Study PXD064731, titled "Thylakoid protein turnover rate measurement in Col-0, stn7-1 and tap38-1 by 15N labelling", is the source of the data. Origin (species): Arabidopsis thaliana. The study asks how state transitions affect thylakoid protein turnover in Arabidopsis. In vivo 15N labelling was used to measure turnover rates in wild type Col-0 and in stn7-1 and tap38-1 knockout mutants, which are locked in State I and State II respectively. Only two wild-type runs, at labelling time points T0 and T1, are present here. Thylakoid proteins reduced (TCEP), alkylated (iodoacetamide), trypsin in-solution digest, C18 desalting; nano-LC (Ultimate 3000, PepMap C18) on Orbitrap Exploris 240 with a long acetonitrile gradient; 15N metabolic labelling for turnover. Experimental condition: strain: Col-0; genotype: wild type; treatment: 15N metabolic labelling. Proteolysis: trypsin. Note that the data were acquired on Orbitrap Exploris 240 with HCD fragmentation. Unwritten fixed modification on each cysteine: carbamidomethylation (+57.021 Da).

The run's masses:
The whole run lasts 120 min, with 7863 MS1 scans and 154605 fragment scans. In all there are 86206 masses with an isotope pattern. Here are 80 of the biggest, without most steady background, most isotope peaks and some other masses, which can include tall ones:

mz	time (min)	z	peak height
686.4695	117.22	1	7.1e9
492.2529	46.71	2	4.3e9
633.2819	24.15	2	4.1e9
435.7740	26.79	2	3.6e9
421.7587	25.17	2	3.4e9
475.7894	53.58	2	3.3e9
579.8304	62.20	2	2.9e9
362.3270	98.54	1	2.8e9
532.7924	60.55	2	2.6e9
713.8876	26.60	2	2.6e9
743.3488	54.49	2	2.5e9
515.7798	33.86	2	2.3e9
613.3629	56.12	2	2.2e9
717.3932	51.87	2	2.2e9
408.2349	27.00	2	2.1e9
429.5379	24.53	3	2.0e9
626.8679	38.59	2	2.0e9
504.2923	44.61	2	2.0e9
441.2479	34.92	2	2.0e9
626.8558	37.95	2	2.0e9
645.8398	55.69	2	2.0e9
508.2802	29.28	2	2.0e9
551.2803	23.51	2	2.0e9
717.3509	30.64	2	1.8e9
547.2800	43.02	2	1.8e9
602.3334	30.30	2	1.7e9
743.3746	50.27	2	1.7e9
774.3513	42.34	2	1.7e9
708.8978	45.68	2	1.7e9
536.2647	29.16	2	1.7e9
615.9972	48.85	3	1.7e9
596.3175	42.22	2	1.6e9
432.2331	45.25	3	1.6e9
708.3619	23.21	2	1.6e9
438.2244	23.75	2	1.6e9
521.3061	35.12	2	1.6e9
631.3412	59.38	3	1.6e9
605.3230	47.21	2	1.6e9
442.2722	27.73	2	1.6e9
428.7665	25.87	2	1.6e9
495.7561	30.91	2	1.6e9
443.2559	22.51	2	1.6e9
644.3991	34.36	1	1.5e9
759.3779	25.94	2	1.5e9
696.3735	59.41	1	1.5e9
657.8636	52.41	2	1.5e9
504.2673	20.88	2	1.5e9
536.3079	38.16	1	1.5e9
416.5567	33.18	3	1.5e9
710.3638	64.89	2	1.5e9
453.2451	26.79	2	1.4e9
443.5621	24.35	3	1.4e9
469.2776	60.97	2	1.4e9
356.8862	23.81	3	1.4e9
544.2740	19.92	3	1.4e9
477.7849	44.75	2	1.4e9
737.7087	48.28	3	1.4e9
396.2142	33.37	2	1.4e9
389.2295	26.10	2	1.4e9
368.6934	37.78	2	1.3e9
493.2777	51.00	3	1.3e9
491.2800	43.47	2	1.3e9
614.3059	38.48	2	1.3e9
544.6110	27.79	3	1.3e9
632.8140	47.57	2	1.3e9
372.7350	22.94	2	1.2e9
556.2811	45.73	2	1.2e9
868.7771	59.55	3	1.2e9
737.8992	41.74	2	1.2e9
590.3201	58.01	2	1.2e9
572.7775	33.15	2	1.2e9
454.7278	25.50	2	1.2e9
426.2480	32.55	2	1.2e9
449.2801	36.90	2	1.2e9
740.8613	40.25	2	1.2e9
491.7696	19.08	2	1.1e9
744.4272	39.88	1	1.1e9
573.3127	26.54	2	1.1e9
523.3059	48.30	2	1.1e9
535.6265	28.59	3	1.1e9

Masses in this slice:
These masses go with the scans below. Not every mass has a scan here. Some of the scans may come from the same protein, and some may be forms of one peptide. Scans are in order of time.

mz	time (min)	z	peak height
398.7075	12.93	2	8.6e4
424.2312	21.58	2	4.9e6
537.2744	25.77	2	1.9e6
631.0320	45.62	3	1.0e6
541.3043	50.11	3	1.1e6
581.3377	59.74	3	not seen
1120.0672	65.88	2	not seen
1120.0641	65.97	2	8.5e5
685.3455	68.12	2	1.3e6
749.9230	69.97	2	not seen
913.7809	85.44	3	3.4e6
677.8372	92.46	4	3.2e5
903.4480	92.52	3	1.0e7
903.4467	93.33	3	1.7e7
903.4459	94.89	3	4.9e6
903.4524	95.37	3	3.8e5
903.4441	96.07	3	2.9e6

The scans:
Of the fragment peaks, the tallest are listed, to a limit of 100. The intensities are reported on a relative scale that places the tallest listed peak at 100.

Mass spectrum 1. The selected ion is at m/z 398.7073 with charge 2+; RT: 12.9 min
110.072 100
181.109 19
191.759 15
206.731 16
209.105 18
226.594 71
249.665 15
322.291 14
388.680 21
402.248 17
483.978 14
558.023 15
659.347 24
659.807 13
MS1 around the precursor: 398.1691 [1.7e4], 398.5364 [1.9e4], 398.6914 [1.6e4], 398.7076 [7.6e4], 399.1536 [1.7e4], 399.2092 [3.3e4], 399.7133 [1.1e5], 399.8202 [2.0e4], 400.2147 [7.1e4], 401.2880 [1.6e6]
Explained peaks:
- 402.248: y_4
- 659.347: y_7 +AAD
- 209.105: b_2 +HA
- 226.594: b_5 2+ +ADG
- 181.109: a_2
- 110.072: imm(H)
Best hit: HAADGLGR
Estimated probability: 95%

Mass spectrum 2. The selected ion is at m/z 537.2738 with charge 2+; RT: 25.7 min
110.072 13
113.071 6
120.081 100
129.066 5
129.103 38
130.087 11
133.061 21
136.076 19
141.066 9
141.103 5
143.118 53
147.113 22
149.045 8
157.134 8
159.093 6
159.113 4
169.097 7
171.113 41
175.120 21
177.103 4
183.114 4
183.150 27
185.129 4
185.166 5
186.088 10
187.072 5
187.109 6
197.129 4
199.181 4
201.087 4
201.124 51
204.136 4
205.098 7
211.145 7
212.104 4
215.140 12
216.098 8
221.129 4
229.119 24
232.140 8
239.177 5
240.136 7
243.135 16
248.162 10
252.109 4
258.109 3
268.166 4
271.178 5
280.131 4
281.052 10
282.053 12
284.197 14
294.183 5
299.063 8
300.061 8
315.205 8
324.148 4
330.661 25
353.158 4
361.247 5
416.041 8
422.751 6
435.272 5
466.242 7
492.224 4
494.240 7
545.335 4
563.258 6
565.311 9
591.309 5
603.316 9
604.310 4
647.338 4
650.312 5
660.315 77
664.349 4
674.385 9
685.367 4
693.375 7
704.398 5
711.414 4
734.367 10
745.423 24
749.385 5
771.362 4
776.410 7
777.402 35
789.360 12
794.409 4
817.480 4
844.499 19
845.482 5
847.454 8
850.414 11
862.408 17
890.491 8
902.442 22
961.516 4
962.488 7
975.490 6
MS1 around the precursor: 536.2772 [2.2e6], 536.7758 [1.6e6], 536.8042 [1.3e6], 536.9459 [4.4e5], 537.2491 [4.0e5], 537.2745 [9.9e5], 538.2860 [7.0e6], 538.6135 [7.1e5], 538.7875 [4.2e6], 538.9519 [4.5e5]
Explained peaks:
- 133.061: y_1 +N
- 280.131: y_2 +F
- 252.109: b_2 +HN
- 353.158: b_3 +T
- 466.242: b_4 +I
- 565.311: b_5 +V
- 693.375: b_6 +Q
- 776.410: b_7-H2O
- 110.072: imm(H)
- 120.081: imm(F)
Best hit: HNTIVQTFN
Estimated probability: 70%

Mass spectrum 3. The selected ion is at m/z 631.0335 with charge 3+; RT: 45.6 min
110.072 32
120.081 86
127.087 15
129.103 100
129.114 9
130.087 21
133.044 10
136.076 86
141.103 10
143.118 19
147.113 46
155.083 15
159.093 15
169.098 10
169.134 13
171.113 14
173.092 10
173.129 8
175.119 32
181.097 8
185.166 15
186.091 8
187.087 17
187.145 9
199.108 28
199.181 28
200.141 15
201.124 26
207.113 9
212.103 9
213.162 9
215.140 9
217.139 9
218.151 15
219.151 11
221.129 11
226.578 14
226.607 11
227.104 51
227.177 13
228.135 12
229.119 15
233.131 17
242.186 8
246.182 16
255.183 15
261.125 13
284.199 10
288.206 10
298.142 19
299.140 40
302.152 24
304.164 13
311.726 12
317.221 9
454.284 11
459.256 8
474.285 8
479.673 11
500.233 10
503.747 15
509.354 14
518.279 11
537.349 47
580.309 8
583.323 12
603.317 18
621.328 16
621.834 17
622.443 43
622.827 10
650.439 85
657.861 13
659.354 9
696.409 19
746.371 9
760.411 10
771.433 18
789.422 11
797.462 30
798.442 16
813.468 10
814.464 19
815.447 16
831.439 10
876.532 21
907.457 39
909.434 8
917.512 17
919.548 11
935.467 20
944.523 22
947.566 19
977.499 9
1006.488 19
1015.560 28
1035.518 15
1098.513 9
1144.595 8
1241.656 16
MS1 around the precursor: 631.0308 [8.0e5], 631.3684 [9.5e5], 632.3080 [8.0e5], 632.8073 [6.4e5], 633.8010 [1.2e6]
Explained peaks:
- 147.113: y_1 +K
- 218.151: y_2 +A
- 317.221: y_3 +V
- 454.284: y_4 +H
- 583.323: y_5 +E
- 696.409: y_6 +L
- 797.462: y_7 +T
- 944.523: y_8 +F
- 1015.560: y_9 +A
- 1144.595: y_10 +E
- 1241.656: y_11 +P
- 621.328: y_11 2+
- 537.349: b_5
- 650.439: b_6 +I
- 876.532: b_8 +PE
- 947.566: b_9 +A
- 474.285: b_9 2+
- 129.103: y_1-H2O
- 130.087: y_1-NH3
- 200.141: y_2-H2O
- 201.124: y_2-NH3
- 127.087: b_2-NH3 2+
- 509.354: a_5
- 622.443: a_6
- 298.142: int(PEA)
- 110.072: imm(H)
- 120.081: imm(F)
- 129.114: imm(R)
- 621.834: y_11 2+ isotope
Best hit: LRGPIIPEAFTLEHVAK
Estimated probability: 99%

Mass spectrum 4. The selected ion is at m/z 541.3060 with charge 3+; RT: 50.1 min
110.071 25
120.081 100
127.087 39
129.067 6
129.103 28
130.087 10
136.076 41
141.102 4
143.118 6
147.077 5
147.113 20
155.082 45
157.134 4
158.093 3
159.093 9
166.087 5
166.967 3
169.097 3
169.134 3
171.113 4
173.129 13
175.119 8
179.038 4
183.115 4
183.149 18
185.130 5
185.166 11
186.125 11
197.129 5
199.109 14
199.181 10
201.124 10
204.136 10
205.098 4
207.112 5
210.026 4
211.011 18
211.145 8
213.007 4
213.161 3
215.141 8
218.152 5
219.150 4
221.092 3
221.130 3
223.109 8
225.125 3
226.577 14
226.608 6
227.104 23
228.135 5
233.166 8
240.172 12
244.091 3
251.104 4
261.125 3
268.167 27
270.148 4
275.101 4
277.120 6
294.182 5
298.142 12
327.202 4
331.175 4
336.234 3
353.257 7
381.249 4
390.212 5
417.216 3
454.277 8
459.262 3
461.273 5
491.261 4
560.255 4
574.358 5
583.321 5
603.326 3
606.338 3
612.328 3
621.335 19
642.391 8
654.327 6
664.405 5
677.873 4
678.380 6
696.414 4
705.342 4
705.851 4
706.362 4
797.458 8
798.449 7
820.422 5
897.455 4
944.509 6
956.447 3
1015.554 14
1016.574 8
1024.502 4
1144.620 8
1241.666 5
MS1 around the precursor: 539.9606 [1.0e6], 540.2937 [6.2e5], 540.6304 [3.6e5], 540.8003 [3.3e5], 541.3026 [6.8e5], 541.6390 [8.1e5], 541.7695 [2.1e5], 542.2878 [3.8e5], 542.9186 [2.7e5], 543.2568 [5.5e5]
Relative to scan 3, this peptide measures about 269.18 Da lighter. Shared peaks include scan 3's y_5, y_6, y_7, y_8, y_9, y_10, y_11 and y_11 2+. Moved by the same mass: scan 3's b_5 to 268.167 (b_3 here), b_6 to 381.249 (b_4 here), b_9 to 678.380 (b_7 here).
Explained peaks:
- 147.113: y_1 +K
- 218.152: y_2 +A
- 454.277: y_4 +HV
- 583.321: y_5 +E
- 696.414: y_6 +L
- 797.458: y_7 +T
- 944.509: y_8 +F
- 1015.554: y_9 +A
- 1144.620: y_10 +E
- 1241.666: y_11 +P
- 621.335: y_11 2+
- 677.873: y_12 2+ +I
- 155.082: b_2 +GP
- 268.167: b_3 +I
- 381.249: b_4 +I
- 678.380: b_7 +PEA
- 129.103: y_1-H2O
- 130.087: y_1-NH3
- 201.124: y_2-NH3
- 612.328: y_11-H2O 2+
- 127.087: a_2
- 240.172: a_3
- 353.257: a_4
- 143.118: int(VA-CO)
- 171.113: int(VA)
- 183.149: int(PI-CO)
- 197.129: int(TL-H2O)
- 199.109: int(PE-CO)
- 211.145: int(PI)
- 215.141: int(TL)
- 227.104: int(PE)
- 298.142: int(PEA)
- 110.071: imm(H)
- 120.081: imm(F)
Best hit: GPIIPEAFTLEHVAK
Estimated probability: 99%

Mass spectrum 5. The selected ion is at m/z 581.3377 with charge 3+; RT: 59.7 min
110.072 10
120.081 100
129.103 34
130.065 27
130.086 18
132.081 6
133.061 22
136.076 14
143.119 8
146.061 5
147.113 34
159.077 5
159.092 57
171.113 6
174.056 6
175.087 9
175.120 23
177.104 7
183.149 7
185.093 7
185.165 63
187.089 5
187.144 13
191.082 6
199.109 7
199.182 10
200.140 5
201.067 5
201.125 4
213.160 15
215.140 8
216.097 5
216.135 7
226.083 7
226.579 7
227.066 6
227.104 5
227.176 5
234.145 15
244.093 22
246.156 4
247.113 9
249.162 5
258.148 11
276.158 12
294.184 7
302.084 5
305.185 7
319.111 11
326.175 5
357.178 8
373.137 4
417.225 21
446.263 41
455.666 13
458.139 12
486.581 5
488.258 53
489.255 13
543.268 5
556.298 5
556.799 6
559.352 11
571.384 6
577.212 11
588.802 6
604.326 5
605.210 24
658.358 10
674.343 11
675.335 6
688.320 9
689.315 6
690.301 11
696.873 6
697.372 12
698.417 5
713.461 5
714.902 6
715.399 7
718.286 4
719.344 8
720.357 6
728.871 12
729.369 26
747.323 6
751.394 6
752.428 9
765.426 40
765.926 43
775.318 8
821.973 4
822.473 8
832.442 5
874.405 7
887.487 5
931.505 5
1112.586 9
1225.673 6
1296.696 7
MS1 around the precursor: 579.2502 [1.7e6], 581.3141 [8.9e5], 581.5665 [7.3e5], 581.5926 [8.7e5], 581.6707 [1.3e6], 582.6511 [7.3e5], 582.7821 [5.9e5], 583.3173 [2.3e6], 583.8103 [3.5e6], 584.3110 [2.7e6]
Explained peaks:
- 147.113: y_1 +K
- 234.145: y_2 +S
- 305.185: y_3 +A
- 658.358: y_11 2+
- 714.902: y_12 2+ +L
- 765.426: y_13 2+ +T
- 821.973: y_14 2+ +I
- 213.160: b_2 +VI
- 129.103: y_1-H2O
- 130.086: y_1-NH3
- 216.135: y_2-H2O
- 201.125: y_4-NH3 2+
- 185.165: a_2
- 715.399: y_12 2+ isotope
- 765.926: y_13 2+ isotope
- 822.473: y_14 2+ isotope
Best hit: VITLCLRPLEELASK
Estimated probability: 99%

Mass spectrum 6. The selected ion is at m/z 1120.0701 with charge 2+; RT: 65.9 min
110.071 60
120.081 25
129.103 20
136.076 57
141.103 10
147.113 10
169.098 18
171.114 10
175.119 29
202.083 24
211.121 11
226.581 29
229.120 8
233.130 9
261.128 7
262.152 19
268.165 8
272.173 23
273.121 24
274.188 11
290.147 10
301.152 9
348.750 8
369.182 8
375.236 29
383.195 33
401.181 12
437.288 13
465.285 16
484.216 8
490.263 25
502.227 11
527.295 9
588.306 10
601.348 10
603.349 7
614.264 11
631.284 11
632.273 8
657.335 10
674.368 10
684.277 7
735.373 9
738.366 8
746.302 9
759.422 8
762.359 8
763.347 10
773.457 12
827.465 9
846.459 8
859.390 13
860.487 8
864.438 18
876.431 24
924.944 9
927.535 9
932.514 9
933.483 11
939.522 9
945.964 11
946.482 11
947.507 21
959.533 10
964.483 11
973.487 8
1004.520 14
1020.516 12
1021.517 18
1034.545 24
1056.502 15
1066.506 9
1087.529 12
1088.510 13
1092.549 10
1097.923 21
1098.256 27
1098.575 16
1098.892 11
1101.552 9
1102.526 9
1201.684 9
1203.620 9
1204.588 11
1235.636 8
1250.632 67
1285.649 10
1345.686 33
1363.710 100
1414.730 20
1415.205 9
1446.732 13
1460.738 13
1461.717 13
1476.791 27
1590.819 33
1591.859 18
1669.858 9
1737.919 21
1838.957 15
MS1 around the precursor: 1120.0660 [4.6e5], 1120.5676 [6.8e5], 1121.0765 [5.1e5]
Explained peaks:
- 175.119: y_1 +R
- 274.188: y_2 +V
- 375.236: y_3 +T
- 490.263: y_4 +D
- 603.349: y_5 +I
- 773.457: y_7 +GL
- 860.487: y_8 +S
- 947.507: y_9 +S
- 1034.545: y_10 +S
- 1250.632: y_12 +ES
- 1363.710: y_13 +L
- 1476.791: y_14 +I
- 1590.819: y_15 +N
- 1737.919: y_16 +F
- 1838.957: y_17 +T
- 202.083: b_2 +SN
- 273.121: b_3 +A
- 401.181: b_4 +Q
- 502.227: b_5 +T
- 763.347: b_7 +FN
- 876.431: b_8 +I
- 1345.686: y_13-H2O
- 484.216: b_5-H2O
- 631.284: b_6-H2O
- 632.273: b_6-NH3
- 746.302: b_7-NH3
- 859.390: b_8-NH3
- 171.114: int(GL)
- 229.120: int(ID)
- 301.152: int(AQT)
- 120.081: imm(F)
Best hit: SNAQTFNILESSSSGLIDTVR
Estimated probability: 99%

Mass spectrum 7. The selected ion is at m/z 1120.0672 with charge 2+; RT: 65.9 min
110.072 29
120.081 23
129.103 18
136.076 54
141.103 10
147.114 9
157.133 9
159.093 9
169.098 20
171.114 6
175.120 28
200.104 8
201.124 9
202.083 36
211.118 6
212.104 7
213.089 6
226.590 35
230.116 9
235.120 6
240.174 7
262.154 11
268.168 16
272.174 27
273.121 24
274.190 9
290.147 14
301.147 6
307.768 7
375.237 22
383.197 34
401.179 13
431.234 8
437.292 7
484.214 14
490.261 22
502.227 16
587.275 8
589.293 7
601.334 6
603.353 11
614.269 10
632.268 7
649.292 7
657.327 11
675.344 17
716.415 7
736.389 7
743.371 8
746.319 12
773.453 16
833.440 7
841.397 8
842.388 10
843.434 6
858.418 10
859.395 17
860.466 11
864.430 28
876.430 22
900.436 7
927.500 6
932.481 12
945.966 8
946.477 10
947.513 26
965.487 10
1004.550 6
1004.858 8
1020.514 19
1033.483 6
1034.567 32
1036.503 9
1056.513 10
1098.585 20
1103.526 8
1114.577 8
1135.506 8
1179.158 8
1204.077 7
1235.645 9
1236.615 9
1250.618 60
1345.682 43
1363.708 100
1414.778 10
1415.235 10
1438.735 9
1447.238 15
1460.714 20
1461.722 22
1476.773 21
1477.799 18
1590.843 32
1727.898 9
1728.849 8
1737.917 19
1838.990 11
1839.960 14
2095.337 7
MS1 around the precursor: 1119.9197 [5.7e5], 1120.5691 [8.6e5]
The same precursor as scan 6 and at about the same time. The peaks in common include that scan's y_7, y_9, y_10, y_12, y_13, y_14, y_15 and y_16.
Explained peaks:
- 175.120: y_1 +R
- 274.190: y_2 +V
- 375.237: y_3 +T
- 490.261: y_4 +D
- 603.353: y_5 +I
- 773.453: y_7 +GL
- 947.513: y_9 +SS
- 1034.567: y_10 +S
- 1250.618: y_12 +ES
- 1363.708: y_13 +L
- 1476.773: y_14 +I
- 1590.843: y_15 +N
- 1737.917: y_16 +F
- 202.083: b_2 +SN
- 273.121: b_3 +A
- 401.179: b_4 +Q
- 502.227: b_5 +T
- 649.292: b_6 +F
- 876.430: b_8 +NI
- 1345.682: y_13-H2O
- 860.466: y_16-H2O 2+
- 484.214: b_5-H2O
- 632.268: b_6-NH3
- 746.319: b_7-NH3
- 858.418: b_8-H2O
- 859.395: b_8-NH3
- 171.114: int(GL)
- 200.104: int(AQ)
- 201.124: int(TV)
- 212.104: int(QT-H2O)
- 230.116: int(QT)
- 120.081: imm(F)
Best hit: SNAQTFNILESSSSGLIDTVR
Estimated probability: 99%

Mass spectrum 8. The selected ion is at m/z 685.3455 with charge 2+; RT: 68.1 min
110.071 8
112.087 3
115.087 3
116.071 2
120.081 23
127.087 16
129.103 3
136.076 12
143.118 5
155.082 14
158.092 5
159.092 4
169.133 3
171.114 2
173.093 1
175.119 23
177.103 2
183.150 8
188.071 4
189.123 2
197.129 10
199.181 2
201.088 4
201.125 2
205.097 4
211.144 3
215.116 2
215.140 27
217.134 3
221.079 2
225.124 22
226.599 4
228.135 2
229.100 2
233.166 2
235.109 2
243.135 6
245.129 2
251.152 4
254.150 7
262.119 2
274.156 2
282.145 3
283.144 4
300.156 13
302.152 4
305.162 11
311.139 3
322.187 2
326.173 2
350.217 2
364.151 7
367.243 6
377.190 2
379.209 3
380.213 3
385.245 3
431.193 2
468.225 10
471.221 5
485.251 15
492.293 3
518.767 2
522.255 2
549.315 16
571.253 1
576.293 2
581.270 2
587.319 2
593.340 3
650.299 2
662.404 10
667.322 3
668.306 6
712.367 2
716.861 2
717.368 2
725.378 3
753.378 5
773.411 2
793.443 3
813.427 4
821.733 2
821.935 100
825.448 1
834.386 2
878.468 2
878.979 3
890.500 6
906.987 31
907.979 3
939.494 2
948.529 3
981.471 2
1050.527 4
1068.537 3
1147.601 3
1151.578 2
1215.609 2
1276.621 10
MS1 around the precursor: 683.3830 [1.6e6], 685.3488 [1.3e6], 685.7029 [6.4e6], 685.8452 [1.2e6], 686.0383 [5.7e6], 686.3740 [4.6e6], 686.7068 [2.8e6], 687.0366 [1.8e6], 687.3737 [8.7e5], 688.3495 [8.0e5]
Explained peaks:
- 221.079: y_2 +SD
- 471.221: y_4 +HL
- 712.367: y_6 +LQ
- 825.448: y_7 +L
- 939.494: y_8 +N
- 1068.537: y_9 +E
- 1215.609: y_10 +F
- 155.082: b_2 +GP
- 302.152: b_3 +F
- 431.193: b_4 +E
- 518.767: b_9 2+
- 581.270: y_5-H2O
- 1050.527: y_9-H2O
- 127.087: a_2
- 274.156: a_3
- 110.071: imm(H)
- 120.081: imm(F)
Best hit: GPFENLLQHLSD
Estimated probability: 95%

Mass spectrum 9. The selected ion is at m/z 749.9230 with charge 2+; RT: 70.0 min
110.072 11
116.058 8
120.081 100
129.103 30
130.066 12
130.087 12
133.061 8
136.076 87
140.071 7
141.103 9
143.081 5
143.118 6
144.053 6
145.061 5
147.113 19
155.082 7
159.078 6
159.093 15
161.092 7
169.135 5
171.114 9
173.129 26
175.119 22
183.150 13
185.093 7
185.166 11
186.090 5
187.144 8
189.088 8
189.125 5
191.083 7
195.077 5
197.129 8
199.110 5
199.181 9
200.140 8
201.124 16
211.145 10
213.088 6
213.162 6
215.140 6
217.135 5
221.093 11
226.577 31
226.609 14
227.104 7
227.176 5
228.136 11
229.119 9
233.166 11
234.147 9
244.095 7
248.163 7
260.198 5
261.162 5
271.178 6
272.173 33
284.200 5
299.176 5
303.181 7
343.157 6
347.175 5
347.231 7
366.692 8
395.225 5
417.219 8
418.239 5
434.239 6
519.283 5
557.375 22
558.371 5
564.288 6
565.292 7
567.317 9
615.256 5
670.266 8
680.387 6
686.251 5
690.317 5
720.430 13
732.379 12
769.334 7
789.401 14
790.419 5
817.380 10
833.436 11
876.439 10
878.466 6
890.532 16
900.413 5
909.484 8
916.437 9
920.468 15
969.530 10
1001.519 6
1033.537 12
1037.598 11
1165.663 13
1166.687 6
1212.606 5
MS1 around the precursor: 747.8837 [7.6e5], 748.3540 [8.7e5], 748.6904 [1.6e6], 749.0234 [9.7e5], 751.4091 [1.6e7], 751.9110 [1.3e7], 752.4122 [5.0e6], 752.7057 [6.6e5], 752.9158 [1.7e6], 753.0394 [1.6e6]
Explained peaks:
- 147.113: y_1 +K
- 234.147: y_2 +S
- 347.231: y_3 +I
- 557.375: y_5 +PL
- 720.430: y_6 +Y
- 890.532: y_8 +AV
- 1037.598: y_9 +F
- 1165.663: y_11 +GA
- 221.093: b_2 +YG
- 129.103: y_1-H2O
- 130.087: y_1-NH3
- 228.136: int(GIG)
- 347.175: int(GAFA)
- 120.081: imm(F)
- 136.076: imm(Y)
Best hit: YGIGAFAVYPLISK
Estimated probability: 99%

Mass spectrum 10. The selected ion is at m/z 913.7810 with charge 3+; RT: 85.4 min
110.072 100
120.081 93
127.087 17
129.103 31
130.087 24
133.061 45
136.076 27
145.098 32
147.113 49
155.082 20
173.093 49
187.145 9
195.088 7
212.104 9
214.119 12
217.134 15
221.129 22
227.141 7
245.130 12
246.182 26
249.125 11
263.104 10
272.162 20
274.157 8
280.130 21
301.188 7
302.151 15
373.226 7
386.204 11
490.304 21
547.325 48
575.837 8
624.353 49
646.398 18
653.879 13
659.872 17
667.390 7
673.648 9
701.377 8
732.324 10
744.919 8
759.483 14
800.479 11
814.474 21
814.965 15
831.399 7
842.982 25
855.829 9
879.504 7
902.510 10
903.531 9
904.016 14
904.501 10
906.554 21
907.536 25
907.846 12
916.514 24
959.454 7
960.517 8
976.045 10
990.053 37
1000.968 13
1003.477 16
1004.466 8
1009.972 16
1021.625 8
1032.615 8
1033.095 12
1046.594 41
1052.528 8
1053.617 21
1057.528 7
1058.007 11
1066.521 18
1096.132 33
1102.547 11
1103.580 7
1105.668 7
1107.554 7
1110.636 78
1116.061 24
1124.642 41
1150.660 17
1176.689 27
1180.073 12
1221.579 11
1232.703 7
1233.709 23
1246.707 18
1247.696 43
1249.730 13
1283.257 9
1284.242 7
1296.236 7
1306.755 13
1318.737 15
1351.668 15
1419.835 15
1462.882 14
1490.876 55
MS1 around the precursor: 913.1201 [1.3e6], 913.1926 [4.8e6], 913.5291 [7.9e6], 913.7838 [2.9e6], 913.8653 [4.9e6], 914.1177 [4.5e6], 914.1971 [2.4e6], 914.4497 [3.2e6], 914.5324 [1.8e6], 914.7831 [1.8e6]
Explained peaks:
- 133.061: y_1 +N
- 280.130: y_2 +F
- 155.082: b_2 +GP
- 302.151: b_3 +F
- 1351.668: b_12
- 959.454: b_16 2+
- 1009.972: b_17 2+ +T
- 1066.521: b_18 2+ +I
- 1116.061: b_19 2+ +V
- 1180.073: b_20 2+ +Q
- 263.104: y_2-NH3
- 1000.968: b_17-H2O 2+
- 1058.007: b_18-NH3 2+
- 127.087: a_2
- 274.157: a_3
- 110.072: imm(H)
- 120.081: imm(F)
Best hit: GPFENLLQHLSDPW[+31.9898]HNTIVQTFN
Estimated probability: 35%

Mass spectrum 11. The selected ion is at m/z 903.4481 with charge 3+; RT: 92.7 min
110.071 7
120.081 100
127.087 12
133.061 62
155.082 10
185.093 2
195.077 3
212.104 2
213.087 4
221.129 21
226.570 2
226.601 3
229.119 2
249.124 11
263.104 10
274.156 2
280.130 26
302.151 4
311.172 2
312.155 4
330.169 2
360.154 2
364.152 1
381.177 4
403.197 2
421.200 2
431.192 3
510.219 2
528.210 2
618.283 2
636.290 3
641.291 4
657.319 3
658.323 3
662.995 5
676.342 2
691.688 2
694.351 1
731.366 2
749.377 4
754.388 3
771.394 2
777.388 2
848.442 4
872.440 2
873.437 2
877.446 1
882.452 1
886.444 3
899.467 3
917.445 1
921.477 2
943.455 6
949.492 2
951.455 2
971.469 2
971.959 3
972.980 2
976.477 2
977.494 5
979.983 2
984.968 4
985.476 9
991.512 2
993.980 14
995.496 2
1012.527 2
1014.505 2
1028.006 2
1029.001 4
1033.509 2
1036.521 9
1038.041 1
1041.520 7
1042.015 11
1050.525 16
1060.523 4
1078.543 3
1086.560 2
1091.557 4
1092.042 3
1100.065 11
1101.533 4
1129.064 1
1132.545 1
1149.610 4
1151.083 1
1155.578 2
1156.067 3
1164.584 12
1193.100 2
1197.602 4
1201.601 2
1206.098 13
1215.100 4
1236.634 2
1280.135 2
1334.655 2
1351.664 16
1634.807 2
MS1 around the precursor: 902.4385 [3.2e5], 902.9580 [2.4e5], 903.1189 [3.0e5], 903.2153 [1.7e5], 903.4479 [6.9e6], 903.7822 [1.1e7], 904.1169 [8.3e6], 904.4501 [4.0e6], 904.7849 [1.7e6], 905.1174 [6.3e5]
Against scan 8, this peptide measures about 1338.65 Da heavier. The peaks in common include that scan's b_2, b_3 and b_4.
Explained peaks:
- 133.061: y_1 +N
- 280.130: y_2 +F
- 381.177: y_3 +T
- 510.219: y_4 +Q[+0.9840]
- 155.082: b_2 +GP
- 302.151: b_3 +F
- 431.192: b_4 +E
- 658.323: b_6 +NL
- 771.394: b_7 +L
- 899.467: b_8 +Q
- 1036.521: b_9 +H
- 1149.610: b_10 +L
- 1236.634: b_11 +S
- 1351.664: b_12 +D
- 676.342: b_12 2+
- 1634.807: b_14 +PW
- 886.444: b_15 2+ +H
- 943.455: b_16 2+ +N
- 993.980: b_17 2+ +T
- 1050.525: b_18 2+ +I
- 1100.065: b_19 2+ +V
- 1164.584: b_20 2+ +Q[+0.9840]
- 1215.100: b_21 2+ +T
- 263.104: y_2-NH3
- 364.152: y_3-NH3
- 528.210: b_5-NH3
- 641.291: b_6-NH3
- 754.388: b_7-NH3
- 882.452: b_8-NH3
- 1334.655: b_12-NH3
- 984.968: b_17-H2O 2+
- 985.476: b_17-NH3 2+
- 1041.520: b_18-H2O 2+
- 1042.015: b_18-NH3 2+
- 1091.557: b_19-NH3 2+
- 1155.578: b_20-H2O 2+
- 1156.067: b_20-NH3 2+
- 1206.098: b_21-H2O 2+
- 1280.135: b_22-NH3 2+
- 127.087: a_2
- 274.156: a_3
- 403.197: a_4
- 185.093: int(DP-CO)
- 213.087: int(DP)
- 221.129: int(TF-CO)
- 229.119: int(VQ[+0.9840])
- 249.124: int(TF)
- 312.155: int(VQ[+0.9840]T-H2O)
- 330.169: int(VQ[+0.9840]T)
- 421.200: int(PWH)
- 636.290: int(PWHNT)
- 749.377: int(PWHNTI)
- 110.071: imm(H)
- 120.081: imm(F)
Best hit: GPFENLLQHLSDPWHNTIVQ[+0.9840]TFN
Estimated probability: 99%

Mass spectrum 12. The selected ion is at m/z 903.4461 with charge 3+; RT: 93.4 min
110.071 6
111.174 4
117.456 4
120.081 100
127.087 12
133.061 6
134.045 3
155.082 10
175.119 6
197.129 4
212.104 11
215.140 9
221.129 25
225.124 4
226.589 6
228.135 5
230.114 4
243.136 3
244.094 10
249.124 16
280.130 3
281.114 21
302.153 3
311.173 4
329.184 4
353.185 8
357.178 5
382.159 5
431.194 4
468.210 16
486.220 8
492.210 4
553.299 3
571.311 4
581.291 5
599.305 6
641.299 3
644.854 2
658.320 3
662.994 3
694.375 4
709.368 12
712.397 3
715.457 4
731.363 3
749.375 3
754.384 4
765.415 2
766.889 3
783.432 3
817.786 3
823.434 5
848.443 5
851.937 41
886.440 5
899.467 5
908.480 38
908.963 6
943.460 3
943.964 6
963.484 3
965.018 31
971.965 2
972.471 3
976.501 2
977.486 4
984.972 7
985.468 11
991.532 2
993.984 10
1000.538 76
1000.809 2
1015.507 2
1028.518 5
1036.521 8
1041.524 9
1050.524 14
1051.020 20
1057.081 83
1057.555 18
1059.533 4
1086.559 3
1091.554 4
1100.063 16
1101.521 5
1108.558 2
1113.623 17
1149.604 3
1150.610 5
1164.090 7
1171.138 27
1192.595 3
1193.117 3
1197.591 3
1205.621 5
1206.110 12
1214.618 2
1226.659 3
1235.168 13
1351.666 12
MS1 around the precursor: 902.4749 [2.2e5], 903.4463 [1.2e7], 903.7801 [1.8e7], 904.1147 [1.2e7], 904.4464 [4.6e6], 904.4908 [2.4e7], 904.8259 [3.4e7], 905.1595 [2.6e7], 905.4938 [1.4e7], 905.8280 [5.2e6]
The same precursor as scan 11. A modification may sit on another residue here, which would move the fragments between the two sites. The peaks in common include scan 11's b_9, b_10, b_12, b_15 2+, b_16 2+, b_17 2+, b_18 2+ and b_19 2+.
Explained peaks:
- 134.045: y_1 +N[+0.9840]
- 281.114: y_2 +F
- 382.159: y_3 +T
- 823.434: y_7
- 155.082: b_2 +GP
- 302.153: b_3 +F
- 431.194: b_4 +E
- 658.320: b_6 +NL
- 899.467: b_8 +LQ
- 1036.521: b_9 +H
- 1149.604: b_10 +L
- 1351.666: b_12 +SD
- 886.440: b_15 2+ +PWH
- 943.460: b_16 2+ +N
- 993.984: b_17 2+ +T
- 1050.524: b_18 2+ +I
- 1100.063: b_19 2+ +V
- 1164.090: b_20 2+ +Q
- 1214.618: b_21 2+ +T
- 492.210: y_4-H2O
- 641.299: b_6-NH3
- 754.384: b_7-NH3
- 984.972: b_17-H2O 2+
- 985.468: b_17-NH3 2+
- 1041.524: b_18-H2O 2+
- 1091.554: b_19-NH3 2+
- 1205.621: b_21-H2O 2+
- 1206.110: b_21-NH3 2+
- 127.087: a_2
- 311.173: int(NTI-H2O)
- 329.184: int(NTI)
- 357.178: int(ENL)
- 749.375: int(PWHNTI)
- 110.071: imm(H)
- 120.081: imm(F)
- 943.964: b_16 2+ isotope
- 1051.020: b_18 2+ isotope
Best hit: GPFENLLQHLSDPWHNTIVQTFN[+0.9840]
Estimated probability: 85%

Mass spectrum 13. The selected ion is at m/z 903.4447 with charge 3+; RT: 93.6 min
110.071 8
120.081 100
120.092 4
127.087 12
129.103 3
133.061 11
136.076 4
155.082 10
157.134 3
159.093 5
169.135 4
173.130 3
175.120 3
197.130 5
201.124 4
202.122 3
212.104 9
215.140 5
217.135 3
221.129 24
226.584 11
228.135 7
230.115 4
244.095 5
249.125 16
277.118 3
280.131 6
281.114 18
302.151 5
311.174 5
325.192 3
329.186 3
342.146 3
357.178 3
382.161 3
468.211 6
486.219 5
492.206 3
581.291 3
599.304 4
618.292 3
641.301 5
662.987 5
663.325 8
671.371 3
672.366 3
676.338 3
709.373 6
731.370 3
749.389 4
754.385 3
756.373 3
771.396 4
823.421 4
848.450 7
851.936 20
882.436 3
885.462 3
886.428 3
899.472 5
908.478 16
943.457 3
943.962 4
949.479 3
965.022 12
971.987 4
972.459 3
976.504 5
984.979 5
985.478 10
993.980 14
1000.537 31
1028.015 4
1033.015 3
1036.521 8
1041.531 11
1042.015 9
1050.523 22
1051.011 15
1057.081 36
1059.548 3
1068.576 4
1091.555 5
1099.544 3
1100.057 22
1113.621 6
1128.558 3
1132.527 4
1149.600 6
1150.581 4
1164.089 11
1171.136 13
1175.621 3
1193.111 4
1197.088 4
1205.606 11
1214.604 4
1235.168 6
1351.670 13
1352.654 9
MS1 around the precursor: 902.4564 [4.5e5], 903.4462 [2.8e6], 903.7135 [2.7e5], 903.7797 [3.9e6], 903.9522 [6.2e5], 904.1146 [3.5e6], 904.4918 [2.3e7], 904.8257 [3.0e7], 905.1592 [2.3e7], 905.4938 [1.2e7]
Same precursor as scan 12 and at about the same time. The peaks in common include scan 12's b_17 2+, b_18 2+, b_19 2+, b_20 2+, b_21 2+, y_2, y_3 and y_7.
Explained peaks:
- 281.114: y_2 +FN[+0.9840]
- 382.161: y_3 +T
- 823.421: y_7
- 155.082: b_2 +GP
- 302.151: b_3 +F
- 899.472: b_8
- 1036.521: b_9 +H
- 1149.600: b_10 +L
- 1351.670: b_12 +SD
- 676.338: b_12 2+
- 886.428: b_15 2+ +PWH
- 943.457: b_16 2+ +N
- 993.980: b_17 2+ +T
- 1050.523: b_18 2+ +I
- 1100.057: b_19 2+ +V
- 1164.089: b_20 2+ +Q
- 1214.604: b_21 2+ +T
- 492.206: y_4-H2O
- 641.301: b_6-NH3
- 754.385: b_7-NH3
- 882.436: b_8-NH3
- 984.979: b_17-H2O 2+
- 1042.015: b_18-NH3 2+
- 1205.606: b_21-H2O 2+
- 127.087: a_2
- 173.130: int(LS-CO)
- 197.130: int(TI-H2O)
- 201.124: int(LS)
- 212.104: int(QT-H2O)
- 215.140: int(TI)
- 221.129: int(TF-CO)
- 228.135: int(NL)
- 230.115: int(QT)
- 244.095: int(EN)
- 249.125: int(TF)
- 277.118: int(FE)
- 311.174: int(NTI-H2O)
- 329.186: int(NTI)
- 357.178: int(ENL)
- 110.071: imm(H)
- 120.081: imm(F)
- 159.093: imm(W)
- 943.962: b_16 2+ isotope
- 985.478: b_17-H2O 2+ isotope
Best hit: GPFENLLQHLSDPWHNTIVQTFN[+0.9840]
Estimated probability: 75%

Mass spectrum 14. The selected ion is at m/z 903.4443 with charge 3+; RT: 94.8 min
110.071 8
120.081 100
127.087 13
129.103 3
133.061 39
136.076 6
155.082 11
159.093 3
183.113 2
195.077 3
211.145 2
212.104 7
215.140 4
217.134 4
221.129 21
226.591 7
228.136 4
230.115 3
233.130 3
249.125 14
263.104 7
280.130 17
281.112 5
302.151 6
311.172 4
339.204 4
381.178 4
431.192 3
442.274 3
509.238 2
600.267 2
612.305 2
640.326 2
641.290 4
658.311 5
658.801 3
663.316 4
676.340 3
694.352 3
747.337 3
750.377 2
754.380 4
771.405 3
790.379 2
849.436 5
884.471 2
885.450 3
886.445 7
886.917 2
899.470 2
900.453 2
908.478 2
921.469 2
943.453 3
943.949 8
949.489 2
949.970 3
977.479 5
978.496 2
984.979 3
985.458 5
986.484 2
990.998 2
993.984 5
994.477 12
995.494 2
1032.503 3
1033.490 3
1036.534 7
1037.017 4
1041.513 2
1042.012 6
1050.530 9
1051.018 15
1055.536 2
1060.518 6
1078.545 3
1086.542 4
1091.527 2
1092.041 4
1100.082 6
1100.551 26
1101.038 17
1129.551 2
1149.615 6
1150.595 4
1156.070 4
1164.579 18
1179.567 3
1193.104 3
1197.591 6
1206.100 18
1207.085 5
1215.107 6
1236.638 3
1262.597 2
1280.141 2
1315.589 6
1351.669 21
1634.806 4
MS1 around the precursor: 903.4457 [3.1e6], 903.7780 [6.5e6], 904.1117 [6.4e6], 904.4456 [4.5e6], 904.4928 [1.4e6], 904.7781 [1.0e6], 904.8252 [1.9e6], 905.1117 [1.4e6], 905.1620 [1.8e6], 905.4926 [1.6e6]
The same precursor as scan 12. A modification may sit on another residue here, which would move the fragments between the two sites. The peaks in common include scan 12's b_2, b_3, b_4, b_8, b_9, b_10, b_12 and b_15 2+.
Explained peaks:
- 133.061: y_1 +N
- 280.130: y_2 +F
- 381.178: y_3 +T
- 509.238: y_4 +Q
- 155.082: b_2 +GP
- 302.151: b_3 +F
- 431.192: b_4 +E
- 771.405: b_7 +NLL
- 899.470: b_8 +Q
- 1036.534: b_9 +H
- 1149.615: b_10 +L
- 1236.638: b_11 +S
- 1351.669: b_12 +D
- 676.340: b_12 2+
- 1634.806: b_14 +PW
- 886.445: b_15 2+ +H
- 943.949: b_16 2+ +N[+0.9840]
- 994.477: b_17 2+ +T
- 1051.018: b_18 2+ +I
- 1100.551: b_19 2+ +V
- 1164.579: b_20 2+ +Q
- 1215.107: b_21 2+ +T
- 263.104: y_2-NH3
- 641.290: b_6-NH3
- 754.380: b_7-NH3
- 985.458: b_17-H2O 2+
- 1042.012: b_18-H2O 2+
- 1092.041: b_19-NH3 2+
- 1156.070: b_20-NH3 2+
- 1206.100: b_21-H2O 2+
- 1280.141: b_22-NH3 2+
- 127.087: a_2
- 212.104: int(QT-H2O)
- 215.140: int(TI)
- 221.129: int(TF-CO)
- 228.136: int(NL)
- 230.115: int(QT)
- 249.125: int(TF)
- 110.071: imm(H)
- 120.081: imm(F)
- 159.093: imm(W)
Best hit: GPFENLLQHLSDPWHN[+0.9840]TIVQTFN
Estimated probability: 95%

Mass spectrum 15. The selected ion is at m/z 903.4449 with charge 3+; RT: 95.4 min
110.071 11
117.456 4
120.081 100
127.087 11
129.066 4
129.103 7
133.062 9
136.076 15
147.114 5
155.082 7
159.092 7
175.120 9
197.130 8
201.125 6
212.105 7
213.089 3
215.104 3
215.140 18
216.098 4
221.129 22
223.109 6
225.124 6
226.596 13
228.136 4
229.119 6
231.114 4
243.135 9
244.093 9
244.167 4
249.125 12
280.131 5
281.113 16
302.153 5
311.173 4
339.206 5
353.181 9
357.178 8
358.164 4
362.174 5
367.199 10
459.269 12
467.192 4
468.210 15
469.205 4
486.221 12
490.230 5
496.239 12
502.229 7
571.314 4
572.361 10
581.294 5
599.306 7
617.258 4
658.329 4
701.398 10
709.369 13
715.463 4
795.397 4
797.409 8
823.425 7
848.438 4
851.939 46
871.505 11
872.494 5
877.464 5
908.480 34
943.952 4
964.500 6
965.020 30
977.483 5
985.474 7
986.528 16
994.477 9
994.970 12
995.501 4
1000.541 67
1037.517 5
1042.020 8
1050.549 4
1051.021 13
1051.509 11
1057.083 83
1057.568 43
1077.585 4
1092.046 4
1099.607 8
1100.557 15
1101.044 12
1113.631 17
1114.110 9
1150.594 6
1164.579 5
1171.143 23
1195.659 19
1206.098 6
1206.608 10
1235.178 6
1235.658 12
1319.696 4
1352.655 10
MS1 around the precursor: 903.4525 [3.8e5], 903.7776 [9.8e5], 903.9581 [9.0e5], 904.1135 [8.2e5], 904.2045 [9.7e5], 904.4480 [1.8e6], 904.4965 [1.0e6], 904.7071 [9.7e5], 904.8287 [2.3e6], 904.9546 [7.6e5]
The same precursor as scan 14. A modification may sit on another residue here, which would move the fragments between the two sites. Recurring here: that scan's b_3, b_16 2+, b_17 2+, b_18 2+, b_19 2+, b_20 2+, y_1 and y_2.
Explained peaks:
- 133.062: y_1 +N
- 280.131: y_2 +F
- 155.082: b_2 +GP
- 302.153: b_3 +F
- 658.329: b_6 +ENL
- 1037.517: b_9 +LQ[+0.9840]H
- 1150.594: b_10 +L
- 1352.655: b_12 +SD
- 943.952: b_16 2+
- 994.477: b_17 2+ +T
- 1051.021: b_18 2+ +I
- 1100.557: b_19 2+ +V
- 1164.579: b_20 2+ +Q
- 985.474: b_17-H2O 2+
- 1042.020: b_18-H2O 2+
- 1092.046: b_19-NH3 2+
- 1206.098: b_21-H2O 2+
- 1206.608: b_21-NH3 2+
- 127.087: a_2
- 357.178: int(ENL)
- 110.071: imm(H)
- 120.081: imm(F)
- 159.092: imm(W)
- 994.970: b_17 2+ isotope
Best hit: GPFENLLQ[+0.9840]HLSDPWHNTIVQTFN
Estimated probability: 75%
Competing matches: GPFEN[+0.9840]LLQHLSDPWHNTIVQTFN (15%)
Too few site-determining ions to place the modification firmly.

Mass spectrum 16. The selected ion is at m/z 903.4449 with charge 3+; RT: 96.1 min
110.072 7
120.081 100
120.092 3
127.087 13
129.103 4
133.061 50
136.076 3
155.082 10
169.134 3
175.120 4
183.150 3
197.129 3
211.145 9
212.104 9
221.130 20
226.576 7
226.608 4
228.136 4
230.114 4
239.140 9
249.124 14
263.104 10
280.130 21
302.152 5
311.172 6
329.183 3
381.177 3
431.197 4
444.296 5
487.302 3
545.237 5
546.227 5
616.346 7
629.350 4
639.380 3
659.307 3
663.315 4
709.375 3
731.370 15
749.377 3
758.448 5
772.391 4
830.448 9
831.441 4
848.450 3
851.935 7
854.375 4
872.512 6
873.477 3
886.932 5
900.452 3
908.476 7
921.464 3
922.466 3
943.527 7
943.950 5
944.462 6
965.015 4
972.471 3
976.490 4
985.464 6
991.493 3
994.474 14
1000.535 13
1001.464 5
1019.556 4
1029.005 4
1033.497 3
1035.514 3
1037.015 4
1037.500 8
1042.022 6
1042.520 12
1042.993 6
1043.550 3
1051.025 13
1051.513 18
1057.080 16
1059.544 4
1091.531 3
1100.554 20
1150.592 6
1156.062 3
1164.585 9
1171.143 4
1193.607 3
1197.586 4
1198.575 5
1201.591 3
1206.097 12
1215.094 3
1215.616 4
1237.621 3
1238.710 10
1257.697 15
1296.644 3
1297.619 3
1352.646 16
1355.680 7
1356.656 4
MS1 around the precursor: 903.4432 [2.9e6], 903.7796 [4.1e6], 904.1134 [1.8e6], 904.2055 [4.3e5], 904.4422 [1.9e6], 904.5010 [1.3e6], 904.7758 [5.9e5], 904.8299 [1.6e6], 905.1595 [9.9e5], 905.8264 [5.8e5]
The same precursor as scan 14. A modification may sit on another residue here, which would move the fragments between the two sites. The peaks in common include scan 14's b_17 2+, b_18 2+, b_19 2+, b_20 2+, b_21 2+, y_1, y_2 and y_3.
Explained peaks:
- 133.061: y_1 +N
- 280.130: y_2 +F
- 381.177: y_3 +T
- 1356.656: y_11
- 155.082: b_2 +GP
- 302.152: b_3 +F
- 431.197: b_4 +E
- 546.227: b_5 +N[+0.9840]
- 659.307: b_6 +L
- 772.391: b_7 +L
- 900.452: b_8 +Q
- 1037.500: b_9 +H
- 1150.592: b_10 +L
- 1237.621: b_11 +S
- 1352.646: b_12 +D
- 886.932: b_15 2+ +PWH
- 943.950: b_16 2+ +N
- 994.474: b_17 2+ +T
- 1051.025: b_18 2+ +I
- 1100.554: b_19 2+ +V
- 1164.585: b_20 2+ +Q
- 1215.094: b_21 2+ +T
- 263.104: y_2-NH3
- 985.464: b_17-H2O 2+
- 1042.022: b_18-H2O 2+
- 1091.531: b_19-H2O 2+
- 1156.062: b_20-NH3 2+
- 1206.097: b_21-H2O 2+
- 127.087: a_2
- 212.104: int(QT-H2O)
- 221.130: int(TF-CO)
- 228.136: int(VQ)
- 230.114: int(QT)
- 249.124: int(TF)
- 311.172: int(NTI-H2O)
- 329.183: int(NTI)
- 749.377: int(PWHNTI)
- 110.072: imm(H)
- 120.081: imm(F)
- 1042.520: b_18-H2O 2+ isotope
Best hit: GPFEN[+0.9840]LLQHLSDPWHNTIVQTFN
Estimated probability: 95%

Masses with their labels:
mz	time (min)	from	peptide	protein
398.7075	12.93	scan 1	HAADGLGR	hypothetical protein (A0A7G2FCF7)
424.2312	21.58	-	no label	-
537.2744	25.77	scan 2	HNTIVQTFN (uncertain)	LHCA4, if the peptide is right
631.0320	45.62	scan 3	LRGPIIPEAFTLEHVAK	hypothetical protein (A0A7G2FCF7)
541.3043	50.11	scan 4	GPIIPEAFTLEHVAK	hypothetical protein (A0A7G2FCF7)
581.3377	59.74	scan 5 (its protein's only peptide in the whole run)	VITLCLRPLEELASK	Nucleoporin protein Ndc1-Nup protein (Q8LAF4) (rests on one peptide)
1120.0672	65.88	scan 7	SNAQTFNILESSSSGLIDTVR	hypothetical protein (A0A7G2FCF7)
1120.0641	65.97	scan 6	SNAQTFNILESSSSGLIDTVR	hypothetical protein (A0A7G2FCF7)
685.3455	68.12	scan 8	GPFENLLQHLSD	LHCA4
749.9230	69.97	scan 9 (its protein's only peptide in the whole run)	YGIGAFAVYPLISK	Beta-galactosidase (A0A654FBC0) (rests on one peptide)
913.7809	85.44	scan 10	GPFENLLQHLSDPW[+31.9898]HNTIVQTFN (only a guess)	LHCA4, if the peptide is right
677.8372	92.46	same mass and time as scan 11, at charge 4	GPFENLLQHLSDPWHNTIVQ[+0.9840]TFN	LHCA4
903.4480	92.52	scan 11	GPFENLLQHLSDPWHNTIVQ[+0.9840]TFN	LHCA4
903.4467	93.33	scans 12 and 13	GPFENLLQHLSDPWHNTIVQTFN[+0.9840]	LHCA4
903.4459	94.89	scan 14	GPFENLLQHLSDPWHN[+0.9840]TIVQTFN	LHCA4
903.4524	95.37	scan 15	GPFENLLQ[+0.9840]HLSDPWHNTIVQTFN (site uncertain)	LHCA4
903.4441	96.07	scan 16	GPFEN[+0.9840]LLQHLSDPWHNTIVQTFN	LHCA4

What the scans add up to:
- Scans 1, 3, 4, 6 and 7: 4 peptides of hypothetical protein (AT9943_LOCUS18356, A0A7G2FCF7). These scans cover residues 605-612, 679-695 and 739-759 of its 803 residues.
- Scans 8, 11, 12, 14, 15 and 16: 2 peptides of Chlorophyll a-b binding protein 4, chloroplastic (LHCA4, P27521). These scans cover residues 229-251 of its 251 residues. Scans 2, 10 and 13 may belong here too.